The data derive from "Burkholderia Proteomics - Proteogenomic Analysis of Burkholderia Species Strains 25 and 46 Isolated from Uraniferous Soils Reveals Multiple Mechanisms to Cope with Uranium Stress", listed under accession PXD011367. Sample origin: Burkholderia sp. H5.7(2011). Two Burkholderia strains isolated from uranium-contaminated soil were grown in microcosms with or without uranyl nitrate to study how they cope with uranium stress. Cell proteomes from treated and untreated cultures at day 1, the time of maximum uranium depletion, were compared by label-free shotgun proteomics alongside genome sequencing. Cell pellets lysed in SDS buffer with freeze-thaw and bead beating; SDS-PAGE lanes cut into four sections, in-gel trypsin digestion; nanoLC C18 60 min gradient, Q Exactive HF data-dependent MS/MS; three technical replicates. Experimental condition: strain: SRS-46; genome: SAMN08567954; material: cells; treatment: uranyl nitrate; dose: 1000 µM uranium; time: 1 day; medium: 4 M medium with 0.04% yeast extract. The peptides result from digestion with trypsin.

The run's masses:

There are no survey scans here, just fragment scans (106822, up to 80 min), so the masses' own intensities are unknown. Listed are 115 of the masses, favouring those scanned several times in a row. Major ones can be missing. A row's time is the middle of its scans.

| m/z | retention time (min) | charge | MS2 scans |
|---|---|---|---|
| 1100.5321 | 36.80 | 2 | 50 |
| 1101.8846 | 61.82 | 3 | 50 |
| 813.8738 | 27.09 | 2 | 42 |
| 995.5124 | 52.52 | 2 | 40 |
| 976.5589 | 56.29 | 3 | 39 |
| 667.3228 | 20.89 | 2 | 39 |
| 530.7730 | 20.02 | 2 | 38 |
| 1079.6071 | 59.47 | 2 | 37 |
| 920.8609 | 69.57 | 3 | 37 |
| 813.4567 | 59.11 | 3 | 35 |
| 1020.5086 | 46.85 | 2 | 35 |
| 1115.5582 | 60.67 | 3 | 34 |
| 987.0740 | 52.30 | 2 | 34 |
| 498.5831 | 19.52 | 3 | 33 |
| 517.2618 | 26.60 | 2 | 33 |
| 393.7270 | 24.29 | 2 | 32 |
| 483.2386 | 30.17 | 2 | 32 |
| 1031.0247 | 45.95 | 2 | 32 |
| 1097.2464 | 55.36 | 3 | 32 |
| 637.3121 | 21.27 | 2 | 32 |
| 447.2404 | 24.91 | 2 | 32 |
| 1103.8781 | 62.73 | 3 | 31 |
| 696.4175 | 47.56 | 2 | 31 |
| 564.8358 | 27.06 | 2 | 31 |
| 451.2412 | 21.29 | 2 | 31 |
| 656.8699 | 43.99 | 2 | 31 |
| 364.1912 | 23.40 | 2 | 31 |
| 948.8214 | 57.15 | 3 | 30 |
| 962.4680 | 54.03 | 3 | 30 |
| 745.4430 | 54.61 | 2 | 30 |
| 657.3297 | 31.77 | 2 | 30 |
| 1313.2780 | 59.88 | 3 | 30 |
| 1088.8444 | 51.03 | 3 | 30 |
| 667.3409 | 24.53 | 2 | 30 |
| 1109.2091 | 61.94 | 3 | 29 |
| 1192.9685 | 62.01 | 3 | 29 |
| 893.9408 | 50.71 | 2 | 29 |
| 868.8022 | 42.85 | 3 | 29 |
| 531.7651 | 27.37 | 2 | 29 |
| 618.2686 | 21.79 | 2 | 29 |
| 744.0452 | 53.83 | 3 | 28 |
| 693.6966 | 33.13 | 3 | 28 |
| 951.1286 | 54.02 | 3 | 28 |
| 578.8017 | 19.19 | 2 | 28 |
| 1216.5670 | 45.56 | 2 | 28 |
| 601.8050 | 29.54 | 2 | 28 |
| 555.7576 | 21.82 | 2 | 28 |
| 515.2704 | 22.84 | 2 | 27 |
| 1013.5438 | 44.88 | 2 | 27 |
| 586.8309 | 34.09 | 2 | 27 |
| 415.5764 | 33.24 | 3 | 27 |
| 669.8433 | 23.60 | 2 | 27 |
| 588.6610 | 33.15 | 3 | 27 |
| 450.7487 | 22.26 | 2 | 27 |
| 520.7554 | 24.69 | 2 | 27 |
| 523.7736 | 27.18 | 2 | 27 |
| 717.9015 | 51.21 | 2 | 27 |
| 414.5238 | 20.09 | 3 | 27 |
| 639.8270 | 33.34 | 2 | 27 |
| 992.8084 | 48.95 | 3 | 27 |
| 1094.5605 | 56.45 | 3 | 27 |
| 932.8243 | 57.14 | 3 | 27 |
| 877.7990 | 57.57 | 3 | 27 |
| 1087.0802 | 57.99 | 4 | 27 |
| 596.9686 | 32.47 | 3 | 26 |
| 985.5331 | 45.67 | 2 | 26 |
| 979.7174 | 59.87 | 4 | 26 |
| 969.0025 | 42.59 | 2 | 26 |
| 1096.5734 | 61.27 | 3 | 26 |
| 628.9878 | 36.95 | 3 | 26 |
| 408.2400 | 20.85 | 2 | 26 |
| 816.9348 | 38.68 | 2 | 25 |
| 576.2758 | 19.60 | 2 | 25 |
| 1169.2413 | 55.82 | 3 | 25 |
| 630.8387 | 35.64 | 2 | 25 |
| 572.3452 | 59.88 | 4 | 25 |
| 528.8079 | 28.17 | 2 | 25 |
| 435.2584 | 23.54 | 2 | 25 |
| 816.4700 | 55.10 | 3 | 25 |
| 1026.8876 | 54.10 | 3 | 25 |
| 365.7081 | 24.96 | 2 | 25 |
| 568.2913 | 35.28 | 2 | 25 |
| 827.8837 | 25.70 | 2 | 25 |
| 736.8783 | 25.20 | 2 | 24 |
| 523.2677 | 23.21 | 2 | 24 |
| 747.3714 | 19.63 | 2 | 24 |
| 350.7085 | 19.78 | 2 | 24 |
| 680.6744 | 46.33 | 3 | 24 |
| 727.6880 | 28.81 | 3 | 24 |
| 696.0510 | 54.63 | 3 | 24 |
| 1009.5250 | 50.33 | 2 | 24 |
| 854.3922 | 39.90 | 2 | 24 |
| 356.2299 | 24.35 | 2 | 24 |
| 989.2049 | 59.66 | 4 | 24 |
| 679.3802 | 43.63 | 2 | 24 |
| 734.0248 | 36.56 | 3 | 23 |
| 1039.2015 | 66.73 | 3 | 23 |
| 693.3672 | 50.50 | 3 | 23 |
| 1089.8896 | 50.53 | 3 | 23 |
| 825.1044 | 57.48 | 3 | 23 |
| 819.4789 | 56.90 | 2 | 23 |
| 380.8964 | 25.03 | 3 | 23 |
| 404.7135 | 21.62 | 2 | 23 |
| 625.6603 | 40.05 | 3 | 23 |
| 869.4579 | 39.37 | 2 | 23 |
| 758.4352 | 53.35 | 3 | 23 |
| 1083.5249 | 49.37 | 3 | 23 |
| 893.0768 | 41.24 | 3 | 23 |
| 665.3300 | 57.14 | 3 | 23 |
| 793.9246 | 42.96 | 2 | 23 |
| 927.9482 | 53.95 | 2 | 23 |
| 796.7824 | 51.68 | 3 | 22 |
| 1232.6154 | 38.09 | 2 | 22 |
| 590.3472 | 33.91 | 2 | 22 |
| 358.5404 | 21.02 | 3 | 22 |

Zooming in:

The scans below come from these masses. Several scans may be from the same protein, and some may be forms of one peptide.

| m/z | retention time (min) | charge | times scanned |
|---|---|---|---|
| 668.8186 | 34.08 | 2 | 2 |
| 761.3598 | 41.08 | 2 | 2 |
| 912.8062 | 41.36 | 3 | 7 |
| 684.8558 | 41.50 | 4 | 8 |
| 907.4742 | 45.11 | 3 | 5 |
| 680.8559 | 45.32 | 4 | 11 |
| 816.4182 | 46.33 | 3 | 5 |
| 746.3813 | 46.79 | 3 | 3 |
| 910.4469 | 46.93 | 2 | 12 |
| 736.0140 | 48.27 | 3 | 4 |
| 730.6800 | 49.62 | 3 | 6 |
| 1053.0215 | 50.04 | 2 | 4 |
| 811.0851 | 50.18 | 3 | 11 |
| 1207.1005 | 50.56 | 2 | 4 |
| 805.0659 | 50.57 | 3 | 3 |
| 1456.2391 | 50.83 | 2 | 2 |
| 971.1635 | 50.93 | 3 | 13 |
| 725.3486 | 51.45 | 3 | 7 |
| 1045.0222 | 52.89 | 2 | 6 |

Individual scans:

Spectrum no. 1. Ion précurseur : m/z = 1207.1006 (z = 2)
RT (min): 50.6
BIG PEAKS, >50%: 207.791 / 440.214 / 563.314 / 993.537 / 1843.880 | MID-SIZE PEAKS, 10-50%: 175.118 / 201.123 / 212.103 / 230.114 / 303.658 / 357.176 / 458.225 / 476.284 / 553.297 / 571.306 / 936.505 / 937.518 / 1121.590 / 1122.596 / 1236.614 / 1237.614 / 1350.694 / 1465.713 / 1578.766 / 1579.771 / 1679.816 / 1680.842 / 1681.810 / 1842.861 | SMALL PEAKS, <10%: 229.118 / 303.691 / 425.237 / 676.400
Fragment ions:
175.12 → y1
476.28 → y4
563.31 → y5
676.40 → y6
936.51 → y8
993.54 → y9
1121.59 → y10
1236.61 → y11
1578.77 → y14
1679.82 → y15
1842.86 → y16
229.12 → b2
357.18 → b3
458.23 → b4
571.31 → b5
440.21 → b4-H2O
553.30 → b5-H2O
201.12 → a2
212.10 → int(QT-H2O)
230.11 → int(QT)
1237.61 → y11 iso1
Match: DIQTLYTNDLDQGPYISSTLR
Posterior probability: 99%
Could also be: -
Protein: DNA-directed RNA polymerase subunit beta (rpoB, A0A0J5VT28, Burkholderia cepacia)

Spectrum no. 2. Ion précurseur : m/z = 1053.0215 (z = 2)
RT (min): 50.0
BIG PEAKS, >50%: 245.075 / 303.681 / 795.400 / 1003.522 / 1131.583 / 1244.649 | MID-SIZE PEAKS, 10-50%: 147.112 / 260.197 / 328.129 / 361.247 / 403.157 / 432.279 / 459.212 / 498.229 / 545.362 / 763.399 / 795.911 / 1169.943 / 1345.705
Fragment ions:
147.11 → y1
260.20 → y2
361.25 → y3
432.28 → y4
545.36 → y5
1003.52 → y9
1131.58 → y10
1244.65 → y11
1345.71 → y12
795.40 → y14²⁺
245.08 → b2
459.21 → b4
763.40 → y14-CH4SO²⁺
Match: DEITGPM(ox)TLQDDDILATIK
Posterior probability: 99%
Could also be: -
Protein: DNA-directed RNA polymerase subunit beta (rpoB, A0A0J5VT28, Burkholderia cepacia)

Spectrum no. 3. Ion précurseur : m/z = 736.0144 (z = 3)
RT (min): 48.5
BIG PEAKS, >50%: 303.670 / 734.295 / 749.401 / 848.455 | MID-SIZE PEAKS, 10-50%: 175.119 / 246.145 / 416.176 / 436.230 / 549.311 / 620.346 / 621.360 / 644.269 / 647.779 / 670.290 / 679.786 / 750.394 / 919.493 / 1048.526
Fragment ions:
175.12 → y1
436.23 → y3
549.31 → y4
620.35 → y5
749.40 → y6
848.46 → y7
919.49 → y8
1048.53 → y9
734.30 → b6
416.18 → b7²⁺
644.27 → b11²⁺
679.79 → b12²⁺
670.29 → b6-CH4SO
Match: M(ox)M(ox)RPGEPPTEEAVEALFNR
Posterior probability: 98%
Could also be: -
Protein: DNA-directed RNA polymerase subunit beta (rpoB, A0A0J5VT28, Burkholderia cepacia)

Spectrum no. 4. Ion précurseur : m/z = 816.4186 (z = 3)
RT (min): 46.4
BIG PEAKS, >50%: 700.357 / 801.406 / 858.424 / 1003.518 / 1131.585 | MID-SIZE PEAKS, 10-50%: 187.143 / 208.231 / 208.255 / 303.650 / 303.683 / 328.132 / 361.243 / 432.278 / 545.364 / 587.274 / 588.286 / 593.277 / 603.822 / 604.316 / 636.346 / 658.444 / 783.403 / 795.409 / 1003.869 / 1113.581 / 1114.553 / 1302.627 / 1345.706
Compared with scan 2, the neutral mass is about 342.21 Da heavier. Shared peaks include that scan's y3, y4, y5, y9, y10, y12 and y14²⁺. Shifted by that mass: that scan's b2 to 587.27 (b5 here), b4 to 801.41 (b7 here).
Fragment ions:
361.24 → y3
432.28 → y4
545.36 → y5
658.44 → y6
1003.52 → y9
1131.59 → y10
1345.71 → y12
795.41 → y14²⁺
587.27 → b5
700.36 → b6
801.41 → b7
858.42 → b8
1113.58 → y10-H2O
1114.55 → y10-NH3
783.40 → b7-H2O
593.28 → b11-H2O²⁺
Match: VSRDEITGPM(ox)TLQDDDILATIK
Posterior probability: 99%
Could also be: -
Protein: DNA-directed RNA polymerase subunit beta (rpoB, A0A0J5VT28, Burkholderia cepacia)

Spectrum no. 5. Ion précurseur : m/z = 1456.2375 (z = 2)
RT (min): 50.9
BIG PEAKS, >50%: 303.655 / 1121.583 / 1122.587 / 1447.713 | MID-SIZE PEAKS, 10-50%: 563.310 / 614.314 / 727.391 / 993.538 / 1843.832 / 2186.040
Relative to scan 1, this peptide measures about 498.27 Da heavier. Recurring here: that scan's y5, y9 and y10. Shifted by that mass: scan 1's b2 to 727.39 (b7 here).
Fragment ions:
563.31 → y5
993.54 → y9
1121.58 → y10
614.31 → b6
727.39 → b7
1447.71 → prec-NH3²⁺
1122.59 → y10 iso1
Match: EAGIKDIQTLYTNDLDQGPYISSTLR
Posterior probability: 60%
Could also be: -
Protein: DNA-directed RNA polymerase subunit beta (rpoB, A0A0J5VT28, Burkholderia cepacia), if the peptide is right

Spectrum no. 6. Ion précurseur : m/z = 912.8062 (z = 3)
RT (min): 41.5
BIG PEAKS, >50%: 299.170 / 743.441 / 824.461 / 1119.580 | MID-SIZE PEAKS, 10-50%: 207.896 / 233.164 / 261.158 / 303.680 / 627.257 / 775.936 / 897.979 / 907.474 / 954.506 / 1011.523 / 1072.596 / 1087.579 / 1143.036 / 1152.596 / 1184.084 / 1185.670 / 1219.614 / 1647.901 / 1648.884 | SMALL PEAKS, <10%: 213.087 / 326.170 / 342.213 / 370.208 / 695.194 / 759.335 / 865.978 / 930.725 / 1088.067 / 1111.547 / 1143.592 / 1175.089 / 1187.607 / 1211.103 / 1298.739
Fragment ions:
743.44 → y7
1072.60 → y10
775.94 → y14²⁺
1647.90 → y15
824.46 → y15²⁺
897.98 → y16²⁺
954.51 → y17²⁺
1119.58 → y20²⁺
1184.08 → y21²⁺
1219.61 → y22²⁺
299.17 → b3
370.21 → b4
342.21 → y3-NH3
865.98 → y16-CH4SO²⁺
1087.58 → y20-CH4SO²⁺
1175.09 → y21-H2O²⁺
1211.10 → y22-NH3²⁺
Match: LGQAESENLM(ox)PHDLINSKPISSAIR
Posterior probability: 90%
Could also be: -
Protein: DNA-directed RNA polymerase subunit beta (rpoB, A0A0J5VT28, Burkholderia cepacia)

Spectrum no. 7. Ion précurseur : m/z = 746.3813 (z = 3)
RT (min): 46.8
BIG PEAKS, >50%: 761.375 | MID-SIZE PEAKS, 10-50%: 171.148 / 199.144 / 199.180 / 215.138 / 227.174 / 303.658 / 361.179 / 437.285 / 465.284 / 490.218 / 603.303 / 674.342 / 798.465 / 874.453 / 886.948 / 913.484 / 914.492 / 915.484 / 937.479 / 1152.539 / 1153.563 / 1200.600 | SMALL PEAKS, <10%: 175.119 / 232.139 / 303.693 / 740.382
Fragment ions:
175.12 → y1
232.14 → y2
361.18 → y3
490.22 → y4
603.30 → y5
674.34 → y6
761.38 → y7
874.45 → y8
1152.54 → y10
199.14 → b2
1200.60 → b11
171.15 → a2
740.38 → prec-H2O³⁺
Match: VVDSKVTDQIDYLSAIEEGR
Posterior probability: 99%
Could also be: -
Protein: DNA-directed RNA polymerase subunit beta (rpoB, A0A0J5VT28, Burkholderia cepacia)

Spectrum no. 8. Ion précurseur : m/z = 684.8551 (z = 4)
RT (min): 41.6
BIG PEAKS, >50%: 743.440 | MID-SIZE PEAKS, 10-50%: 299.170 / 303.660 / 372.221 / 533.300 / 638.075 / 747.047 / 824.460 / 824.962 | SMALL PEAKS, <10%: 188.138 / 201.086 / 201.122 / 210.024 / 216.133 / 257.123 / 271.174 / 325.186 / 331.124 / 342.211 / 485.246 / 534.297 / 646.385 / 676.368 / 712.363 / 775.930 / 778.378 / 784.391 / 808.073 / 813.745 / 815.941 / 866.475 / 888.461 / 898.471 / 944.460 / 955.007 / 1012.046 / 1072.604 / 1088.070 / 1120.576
The same neutral mass as scan 6, in a different charge state and at about the same time. Recurring here: scan 6's b3, y7, y10, y14²⁺ and y15²⁺.
Fragment ions:
533.30 → y5
646.39 → y6
743.44 → y7
372.22 → y7²⁺
1072.60 → y10
775.93 → y14²⁺
824.46 → y15²⁺
299.17 → b3
342.21 → y3-NH3
815.94 → y15-NH3²⁺
271.17 → a3
188.14 → int(SK-CO)
201.09 → int(AE)
201.12 → int(IS)
216.13 → int(SK)
257.12 → int(GQA)
331.12 → int(SEN)
824.96 → y15²⁺ iso1
Match: LGQAESENLM(ox)PHDLINSKPISSAIR
Posterior probability: 90%
Could also be: -
Protein: DNA-directed RNA polymerase subunit beta (rpoB, A0A0J5VT28, Burkholderia cepacia)

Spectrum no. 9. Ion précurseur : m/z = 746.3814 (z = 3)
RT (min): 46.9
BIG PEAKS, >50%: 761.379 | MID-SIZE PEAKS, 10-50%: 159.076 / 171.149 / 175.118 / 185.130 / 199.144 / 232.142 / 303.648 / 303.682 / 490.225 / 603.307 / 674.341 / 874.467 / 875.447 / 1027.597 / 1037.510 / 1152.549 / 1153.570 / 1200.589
The same precursor as scan 7 and at about the same time. Shared peaks include that scan's y1, y2, y4, y5, y6, y7, y8 and y10.
Fragment ions:
175.12 → y1
232.14 → y2
490.23 → y4
603.31 → y5
674.34 → y6
761.38 → y7
874.47 → y8
1037.51 → y9
1152.55 → y10
199.14 → b2
1200.59 → b11
171.15 → a2
159.08 → int(SA)
Match: VVDSKVTDQIDYLSAIEEGR
Posterior probability: 99%
Could also be: -
Protein: DNA-directed RNA polymerase subunit beta (rpoB, A0A0J5VT28, Burkholderia cepacia)

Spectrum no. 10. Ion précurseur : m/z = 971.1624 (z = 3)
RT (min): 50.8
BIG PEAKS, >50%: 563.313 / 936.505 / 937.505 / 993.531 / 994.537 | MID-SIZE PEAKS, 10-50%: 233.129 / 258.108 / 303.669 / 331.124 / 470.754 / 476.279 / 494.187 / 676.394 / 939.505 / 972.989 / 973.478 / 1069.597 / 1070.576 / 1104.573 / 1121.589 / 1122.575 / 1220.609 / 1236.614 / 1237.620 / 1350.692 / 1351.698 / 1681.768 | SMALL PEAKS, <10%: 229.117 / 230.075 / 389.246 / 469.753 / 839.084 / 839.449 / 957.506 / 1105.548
Compared with scan 1, the neutral mass is about 498.28 Da heavier. Shared peaks include scan 1's y4, y5, y6, y8, y9, y10 and y11. Moved by the same mass: scan 1's b5 to 1069.60 (b10 here).
Fragment ions:
389.25 → y3
476.28 → y4
563.31 → y5
676.39 → y6
839.45 → y7
936.51 → y8
993.53 → y9
1121.59 → y10
1236.61 → y11
258.11 → b3
1069.60 → b10
1104.57 → y10-NH3
469.75 → b9-H2O²⁺
331.12 → int(TND)
494.19 → int(YTND)
Match: EAGIKDIQTLYTNDLDQGPYISSTLR
Posterior probability: 90%
Could also be: -
Protein: DNA-directed RNA polymerase subunit beta (rpoB, A0A0J5VT28, Burkholderia cepacia)

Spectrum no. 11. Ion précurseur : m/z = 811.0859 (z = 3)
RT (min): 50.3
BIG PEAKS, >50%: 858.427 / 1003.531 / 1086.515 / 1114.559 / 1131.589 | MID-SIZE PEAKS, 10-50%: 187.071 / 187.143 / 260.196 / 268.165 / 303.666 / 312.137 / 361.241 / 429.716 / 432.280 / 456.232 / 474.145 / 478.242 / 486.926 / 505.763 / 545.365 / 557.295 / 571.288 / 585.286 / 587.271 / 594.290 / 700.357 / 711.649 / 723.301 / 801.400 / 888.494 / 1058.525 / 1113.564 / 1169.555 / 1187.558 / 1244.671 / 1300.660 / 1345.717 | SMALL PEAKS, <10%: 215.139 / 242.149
Relative to scan 4, the neutral mass is about 16.00 Da lighter. Recurring here: scan 4's b7, b8, y3, y4, y5, y9, y10 and y12.
Fragment ions:
260.20 → y2
361.24 → y3
432.28 → y4
545.37 → y5
888.49 → y8
1003.53 → y9
1131.59 → y10
1244.67 → y11
1345.72 → y12
587.27 → b5
700.36 → b6
801.40 → b7
858.43 → b8
429.72 → b8²⁺
478.24 → b9²⁺
1086.52 → b10
1187.56 → b11
594.29 → b11²⁺
1300.66 → b12
1113.56 → y10-H2O
1114.56 → y10-NH3
557.30 → y10-H2O²⁺
1169.56 → b11-H2O
585.29 → b11-H2O²⁺
1058.53 → a10
187.14 → int(IT-CO)
215.14 → int(IT)
242.15 → int(LQ)
474.15 → int(QDDD)
571.29 → int(PMTLQ)
Match: VSRDEITGPMTLQDDDILATIK
Posterior probability: 99%
Could also be: -
Protein: DNA-directed RNA polymerase subunit beta (rpoB, A0A0J5VT28, Burkholderia cepacia)

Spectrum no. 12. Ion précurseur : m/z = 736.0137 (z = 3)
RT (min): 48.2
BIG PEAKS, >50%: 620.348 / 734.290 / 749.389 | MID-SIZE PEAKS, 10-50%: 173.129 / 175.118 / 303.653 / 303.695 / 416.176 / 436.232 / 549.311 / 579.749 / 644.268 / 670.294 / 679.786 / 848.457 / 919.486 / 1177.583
The same precursor as scan 3 and at about the same time. Shared peaks include scan 3's b12²⁺, y1, y3, y4, y5, y6, y7 and y8.
Fragment ions:
175.12 → y1
436.23 → y3
549.31 → y4
620.35 → y5
749.39 → y6
848.46 → y7
919.49 → y8
1177.58 → y10
734.29 → b6
416.18 → b7²⁺
579.75 → b10²⁺
644.27 → b11²⁺
679.79 → b12²⁺
670.29 → b6-CH4SO
Match: M(ox)M(ox)RPGEPPTEEAVEALFNR
Posterior probability: 98%
Could also be: -
Protein: DNA-directed RNA polymerase subunit beta (rpoB, A0A0J5VT28, Burkholderia cepacia)

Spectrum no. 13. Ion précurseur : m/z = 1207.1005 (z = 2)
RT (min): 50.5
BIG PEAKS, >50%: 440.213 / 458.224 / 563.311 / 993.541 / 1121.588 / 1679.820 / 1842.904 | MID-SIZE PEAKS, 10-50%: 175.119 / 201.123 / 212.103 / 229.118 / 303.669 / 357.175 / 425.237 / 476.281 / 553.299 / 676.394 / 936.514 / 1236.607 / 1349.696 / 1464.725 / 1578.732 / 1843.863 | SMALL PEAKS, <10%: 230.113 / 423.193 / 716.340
Same precursor as scan 1 and at about the same time. The peaks in common include scan 1's y4, y5, y6, y8, y9, y10, y11 and y15.
Fragment ions:
175.12 → y1
476.28 → y4
563.31 → y5
676.39 → y6
936.51 → y8
993.54 → y9
1121.59 → y10
1236.61 → y11
1349.70 → y12
1464.73 → y13
1679.82 → y15
1842.90 → y16
229.12 → b2
357.18 → b3
458.22 → b4
440.21 → b4-H2O
553.30 → b5-H2O
201.12 → a2
212.10 → int(QT-H2O)
230.11 → int(QT)
Match: DIQTLYTNDLDQGPYISSTLR
Posterior probability: 99%
Could also be: -
Protein: DNA-directed RNA polymerase subunit beta (rpoB, A0A0J5VT28, Burkholderia cepacia)

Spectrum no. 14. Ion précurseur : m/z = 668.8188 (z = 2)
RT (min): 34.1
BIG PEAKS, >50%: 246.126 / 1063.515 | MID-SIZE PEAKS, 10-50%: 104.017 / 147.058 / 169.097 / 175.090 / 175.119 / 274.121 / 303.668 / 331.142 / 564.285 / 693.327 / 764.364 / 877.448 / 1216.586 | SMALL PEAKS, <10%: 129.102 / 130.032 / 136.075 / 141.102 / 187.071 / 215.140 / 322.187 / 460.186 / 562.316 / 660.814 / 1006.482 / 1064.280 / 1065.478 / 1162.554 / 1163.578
Fragment ions:
175.12 → y1
322.19 → y2
564.29 → y4
693.33 → y5
764.36 → y6
877.45 → y7
1006.48 → y8
1063.52 → y9
274.12 → b2
331.14 → b3
460.19 → b4
147.06 → a1
246.13 → a2
187.07 → int(GE)
Match: C(pam)VGELAENQFR
Posterior probability: 70%
Could also be: -
Protein: DNA-directed RNA polymerase subunit beta (rpoB, A0A0J5VT28, Burkholderia cepacia), if the peptide is right

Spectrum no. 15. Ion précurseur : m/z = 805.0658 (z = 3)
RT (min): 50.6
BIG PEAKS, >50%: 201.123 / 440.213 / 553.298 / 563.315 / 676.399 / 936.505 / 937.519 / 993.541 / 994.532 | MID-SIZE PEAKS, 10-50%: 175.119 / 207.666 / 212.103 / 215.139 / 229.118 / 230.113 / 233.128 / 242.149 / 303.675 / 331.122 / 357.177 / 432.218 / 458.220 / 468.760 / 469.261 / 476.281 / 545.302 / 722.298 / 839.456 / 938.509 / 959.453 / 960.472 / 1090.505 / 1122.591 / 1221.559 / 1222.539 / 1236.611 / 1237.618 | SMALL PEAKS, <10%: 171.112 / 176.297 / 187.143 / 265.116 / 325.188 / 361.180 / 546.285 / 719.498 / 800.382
Same neutral mass as scan 13, at another charge and at about the same time. Shared peaks include that scan's b4, y1, y4, y5, y6, y8, y9 and y11.
Fragment ions:
175.12 → y1
476.28 → y4
563.32 → y5
676.40 → y6
839.46 → y7
936.51 → y8
468.76 → y8²⁺
993.54 → y9
1236.61 → y11
229.12 → b2
357.18 → b3
458.22 → b4
545.30 → y5-H2O
546.29 → y5-NH3
440.21 → b4-H2O
553.30 → b5-H2O
201.12 → a2
187.14 → int(TL-CO)
212.10 → int(QT-H2O)
215.14 → int(TL)
230.11 → int(QT)
265.12 → int(YT)
331.12 → int(TND)
469.26 → y8²⁺ iso1
1237.62 → y11 iso1
Match: DIQTLYTNDLDQGPYISSTLR
Posterior probability: 99%
Could also be: -
Protein: DNA-directed RNA polymerase subunit beta (rpoB, A0A0J5VT28, Burkholderia cepacia)
Apparently also in the isolation window: AVAFMMDDALLAGER [z=2] - b2 171.11, b3 242.15, y3 361.18, y4 432.22, y11 1221.56

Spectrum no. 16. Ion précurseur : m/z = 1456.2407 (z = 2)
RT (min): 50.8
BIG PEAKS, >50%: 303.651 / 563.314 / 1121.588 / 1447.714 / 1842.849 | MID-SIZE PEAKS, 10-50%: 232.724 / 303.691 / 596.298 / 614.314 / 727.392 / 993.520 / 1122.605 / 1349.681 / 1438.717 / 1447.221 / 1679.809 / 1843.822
Same neutral mass as scan 10, at another charge and at about the same time. The peaks in common include scan 10's y5, y9 and y10.
Fragment ions:
563.31 → y5
993.52 → y9
1121.59 → y10
1349.68 → y12
1679.81 → y15
1842.85 → y16
614.31 → b6
727.39 → b7
1447.71 → b13
596.30 → b6-H2O
1447.22 → prec-H2O²⁺
Match: EAGIKDIQTLYTNDLDQGPYISSTLR
Posterior probability: 90%
Could also be: -
Protein: DNA-directed RNA polymerase subunit beta (rpoB, A0A0J5VT28, Burkholderia cepacia)

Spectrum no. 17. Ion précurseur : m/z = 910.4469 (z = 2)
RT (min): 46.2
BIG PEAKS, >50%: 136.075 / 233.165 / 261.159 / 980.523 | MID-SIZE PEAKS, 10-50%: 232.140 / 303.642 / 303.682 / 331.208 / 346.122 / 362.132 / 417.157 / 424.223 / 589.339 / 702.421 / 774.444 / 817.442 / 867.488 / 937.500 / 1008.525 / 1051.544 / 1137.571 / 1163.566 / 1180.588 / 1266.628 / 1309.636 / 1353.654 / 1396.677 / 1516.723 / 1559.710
Fragment ions:
232.14 → y2
331.21 → y3
589.34 → y5
702.42 → y6
817.44 → y7
980.52 → y8
1051.54 → y9
1180.59 → y10
1309.64 → y11
1396.68 → y12
1559.71 → y13
261.16 → b2
424.22 → b3
1163.57 → y10-NH3
233.17 → a2
346.12 → int(SEE)
417.16 → int(SEEA)
136.08 → Y immonium
Match: LFYSEEAYDLSK(carb)VGR
Posterior probability: 90%
Could also be: -
Protein: DNA-directed RNA polymerase subunit beta (rpoB, A0A0J5VT28, Burkholderia cepacia)

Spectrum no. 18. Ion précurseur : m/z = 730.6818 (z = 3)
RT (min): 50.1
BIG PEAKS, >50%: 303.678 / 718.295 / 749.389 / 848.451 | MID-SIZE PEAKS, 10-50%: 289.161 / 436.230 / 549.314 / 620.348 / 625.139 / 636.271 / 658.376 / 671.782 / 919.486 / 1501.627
Compared with scan 12, this peptide measures about 16.00 Da lighter. Shared peaks include that scan's y3, y4, y5, y6, y7 and y8. Moved by the same mass, divided by the ion's charge: scan 12's b6 to 718.30, b11²⁺ to 636.27, b12²⁺ to 671.78.
Fragment ions:
289.16 → y2
436.23 → y3
549.31 → y4
620.35 → y5
749.39 → y6
848.45 → y7
919.49 → y8
718.30 → b6
636.27 → b11²⁺
671.78 → b12²⁺
Match: M(ox)MRPGEPPTEEAVEALFNR
Posterior probability: 50%
Could also be: MM(ox)RPGEPPTEEAVEALFNR - 40%
Localization is not certain.
Protein: DNA-directed RNA polymerase subunit beta (rpoB, A0A0J5VT28, Burkholderia cepacia)

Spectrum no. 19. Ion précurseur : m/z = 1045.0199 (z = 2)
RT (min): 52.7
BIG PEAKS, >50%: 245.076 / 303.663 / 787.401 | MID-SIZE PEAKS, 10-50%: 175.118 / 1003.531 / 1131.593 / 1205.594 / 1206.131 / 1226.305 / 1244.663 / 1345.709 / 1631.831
Against scan 2, this peptide measures about 16.00 Da lighter. Shared peaks include scan 2's b2, y9, y10, y11 and y12. Moved by the same mass, divided by the ion's charge: that scan's y14²⁺ to 787.40.
Fragment ions:
1003.53 → y9
1131.59 → y10
1244.66 → y11
1345.71 → y12
787.40 → y14²⁺
245.08 → b2
Match: DEITGPMTLQDDDILATIK
Posterior probability: 90%
Could also be: -
Protein: DNA-directed RNA polymerase subunit beta (rpoB, A0A0J5VT28, Burkholderia cepacia)

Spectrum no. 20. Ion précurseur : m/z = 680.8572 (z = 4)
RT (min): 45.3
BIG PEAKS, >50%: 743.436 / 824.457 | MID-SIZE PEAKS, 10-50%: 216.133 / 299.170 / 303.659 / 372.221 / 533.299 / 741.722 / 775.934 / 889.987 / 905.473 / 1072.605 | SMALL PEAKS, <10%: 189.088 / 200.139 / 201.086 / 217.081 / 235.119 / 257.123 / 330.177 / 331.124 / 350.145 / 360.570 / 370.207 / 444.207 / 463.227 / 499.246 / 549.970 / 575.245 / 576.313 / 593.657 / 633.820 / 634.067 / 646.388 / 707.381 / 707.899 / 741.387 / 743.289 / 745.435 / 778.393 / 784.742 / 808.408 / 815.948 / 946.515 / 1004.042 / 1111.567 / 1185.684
Relative to scan 8, the neutral mass is about 15.99 Da lighter. The peaks in common include that scan's b3, y5, y6, y7, y7²⁺, y10, y14²⁺ and y15²⁺.
Fragment ions:
533.30 → y5
646.39 → y6
743.44 → y7
372.22 → y7²⁺
1072.61 → y10
1185.68 → y11
775.93 → y14²⁺
824.46 → y15²⁺
549.97 → y15³⁺
889.99 → y16²⁺
593.66 → y16³⁺
946.52 → y17²⁺
1111.57 → y20²⁺
741.39 → y20³⁺
299.17 → b3
370.21 → b4
499.25 → b5
815.95 → y15-NH3²⁺
189.09 → int(ES-CO)
201.09 → int(AE)
216.13 → int(SK)
217.08 → int(ES)
235.12 → int(PH)
257.12 → int(GQA)
330.18 → int(NSK)
331.12 → int(SEN)
350.15 → int(PHD)
444.21 → int(SENL)
463.23 → int(PHDL)
576.31 → int(PHDLI)
741.72 → y20³⁺ iso1
Match: LGQAESENLMPHDLINSKPISSAIR
Posterior probability: 99%
Could also be: -
Protein: DNA-directed RNA polymerase subunit beta (rpoB, A0A0J5VT28, Burkholderia cepacia)

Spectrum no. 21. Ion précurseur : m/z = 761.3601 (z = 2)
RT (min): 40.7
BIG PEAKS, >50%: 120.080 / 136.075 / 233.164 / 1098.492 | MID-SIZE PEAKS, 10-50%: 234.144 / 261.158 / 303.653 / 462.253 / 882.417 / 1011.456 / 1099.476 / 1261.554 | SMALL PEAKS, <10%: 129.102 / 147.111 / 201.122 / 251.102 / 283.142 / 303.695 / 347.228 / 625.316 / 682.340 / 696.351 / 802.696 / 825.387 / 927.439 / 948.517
Against scan 17, the neutral mass is about 298.17 Da lighter. The peaks in common include scan 17's b2. Moved by the same mass: that scan's y10 to 882.42 (y7 here), y11 to 1011.46 (y8 here), y12 to 1098.49 (y9 here), y13 to 1261.55 (y10 here).
Fragment ions:
147.11 → y1
234.14 → y2
347.23 → y3
462.25 → y4
625.32 → y5
696.35 → y6
882.42 → y7
1011.46 → y8
1098.49 → y9
1261.55 → y10
261.16 → b2
129.10 → y1-H2O
233.16 → a2
201.12 → int(LS)
251.10 → int(YS)
120.08 → F immonium
136.08 → Y immonium
Match: LFYSEE(cam)AYDLSK
Posterior probability: 70%
Could also be: -
Protein: DNA-directed RNA polymerase subunit beta (rpoB, A0A0J5VT28, Burkholderia cepacia), if the peptide is right

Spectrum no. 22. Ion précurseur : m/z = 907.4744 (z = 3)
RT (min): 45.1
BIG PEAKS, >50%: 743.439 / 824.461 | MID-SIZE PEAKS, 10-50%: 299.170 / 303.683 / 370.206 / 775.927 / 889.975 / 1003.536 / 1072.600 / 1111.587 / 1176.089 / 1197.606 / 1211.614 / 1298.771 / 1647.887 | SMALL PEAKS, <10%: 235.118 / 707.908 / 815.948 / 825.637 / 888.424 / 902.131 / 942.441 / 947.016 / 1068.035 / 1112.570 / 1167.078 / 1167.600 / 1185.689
The same neutral mass as scan 20, in a different charge state and at about the same time. Shared peaks include scan 20's b4, y7, y10, y11, y14²⁺, y15²⁺, y16²⁺ and y20²⁺.
Fragment ions:
743.44 → y7
1072.60 → y10
1185.69 → y11
1298.77 → y12
775.93 → y14²⁺
1647.89 → y15
824.46 → y15²⁺
889.98 → y16²⁺
1003.54 → y18²⁺
1111.59 → y20²⁺
1176.09 → y21²⁺
1211.61 → y22²⁺
299.17 → b3
370.21 → b4
942.44 → b9
815.95 → y15-NH3²⁺
1167.08 → y21-H2O²⁺
1167.60 → y21-NH3²⁺
235.12 → int(PH)
Match: LGQAESENLMPHDLINSKPISSAIR
Posterior probability: 90%
Could also be: -
Protein: DNA-directed RNA polymerase subunit beta (rpoB, A0A0J5VT28, Burkholderia cepacia)

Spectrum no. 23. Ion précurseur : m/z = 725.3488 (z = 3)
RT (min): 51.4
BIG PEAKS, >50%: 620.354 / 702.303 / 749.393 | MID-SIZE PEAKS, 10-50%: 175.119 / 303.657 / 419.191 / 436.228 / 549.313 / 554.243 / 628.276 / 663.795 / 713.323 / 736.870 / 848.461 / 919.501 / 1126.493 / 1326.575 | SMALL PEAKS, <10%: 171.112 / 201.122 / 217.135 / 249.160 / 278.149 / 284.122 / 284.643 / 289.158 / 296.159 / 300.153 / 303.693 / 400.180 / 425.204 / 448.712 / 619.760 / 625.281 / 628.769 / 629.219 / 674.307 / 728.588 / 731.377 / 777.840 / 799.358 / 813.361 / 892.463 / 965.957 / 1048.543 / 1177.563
Relative to scan 12, this peptide measures about 31.99 Da lighter. The peaks in common include that scan's y1, y3, y4, y5, y6, y7, y8 and y10. Shifted by that mass, divided by the ion's charge: scan 12's b6 to 702.30, b7²⁺ to 400.18, b11²⁺ to 628.28, b12²⁺ to 663.80.
Fragment ions:
175.12 → y1
289.16 → y2
436.23 → y3
549.31 → y4
620.35 → y5
749.39 → y6
848.46 → y7
919.50 → y8
1048.54 → y9
1177.56 → y10
736.87 → y13²⁺
419.19 → b3
702.30 → b6
799.36 → b7
400.18 → b7²⁺
448.71 → b8²⁺
1126.49 → b10
628.28 → b11²⁺
1326.58 → b12
663.80 → b12²⁺
713.32 → b13²⁺
777.84 → b14²⁺
813.36 → b15²⁺
731.38 → y6-H2O
619.76 → b11-NH3²⁺
674.31 → a6
171.11 → int(AV)
278.15 → int(PPT-H2O)
284.12 → int(PGE)
296.16 → int(PPT)
300.15 → int(EAV)
425.20 → int(EPPT)
554.24 → int(PPTEE)
625.28 → int(PPTEEA)
Match: MMRPGEPPTEEAVEALFNR
Posterior probability: 99%
Could also be: -
Protein: DNA-directed RNA polymerase subunit beta (rpoB, A0A0J5VT28, Burkholderia cepacia)

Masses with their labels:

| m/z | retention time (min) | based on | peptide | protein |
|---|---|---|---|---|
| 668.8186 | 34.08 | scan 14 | C(pam)VGELAENQFR (uncertain) | rpoB, if the peptide is right |
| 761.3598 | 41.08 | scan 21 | LFYSEE(cam)AYDLSK (uncertain) | rpoB, if the peptide is right |
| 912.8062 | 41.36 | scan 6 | LGQAESENLM(ox)PHDLINSKPISSAIR | rpoB |
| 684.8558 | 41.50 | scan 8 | LGQAESENLM(ox)PHDLINSKPISSAIR | rpoB |
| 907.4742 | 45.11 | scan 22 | LGQAESENLMPHDLINSKPISSAIR | rpoB |
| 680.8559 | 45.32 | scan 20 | LGQAESENLMPHDLINSKPISSAIR | rpoB |
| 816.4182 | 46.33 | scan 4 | VSRDEITGPM(ox)TLQDDDILATIK | rpoB |
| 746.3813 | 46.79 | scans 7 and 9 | VVDSKVTDQIDYLSAIEEGR | rpoB |
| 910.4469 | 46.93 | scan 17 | LFYSEEAYDLSK(carb)VGR | rpoB |
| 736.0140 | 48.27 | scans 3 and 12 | M(ox)M(ox)RPGEPPTEEAVEALFNR | rpoB |
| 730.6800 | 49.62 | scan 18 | M(ox)MRPGEPPTEEAVEALFNR (site uncertain) | rpoB |
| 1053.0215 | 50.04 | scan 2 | DEITGPM(ox)TLQDDDILATIK | rpoB |
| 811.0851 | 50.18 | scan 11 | VSRDEITGPMTLQDDDILATIK | rpoB |
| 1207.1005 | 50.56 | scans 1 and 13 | DIQTLYTNDLDQGPYISSTLR | rpoB |
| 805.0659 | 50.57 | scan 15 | DIQTLYTNDLDQGPYISSTLR | rpoB |
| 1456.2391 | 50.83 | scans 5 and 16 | EAGIKDIQTLYTNDLDQGPYISSTLR | rpoB |
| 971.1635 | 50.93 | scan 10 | EAGIKDIQTLYTNDLDQGPYISSTLR | rpoB |
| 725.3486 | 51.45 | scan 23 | MMRPGEPPTEEAVEALFNR | rpoB |
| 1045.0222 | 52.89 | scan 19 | DEITGPMTLQDDDILATIK | rpoB |

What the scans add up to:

- Scans 1, 2, 3, 4, 6, 7, 8, 9, 10, 11, 12, 13, 15, 16, 17, 18, 19, 20, 22 and 23: 8 peptides of DNA-directed RNA polymerase subunit beta (rpoB, A0A0J5VT28, Burkholderia cepacia). These scans cover residues 333-358, 375-408, 415-436, 485-509 and 600-619 of its 1368 residues. Scans 5, 14 and 21 may belong here too.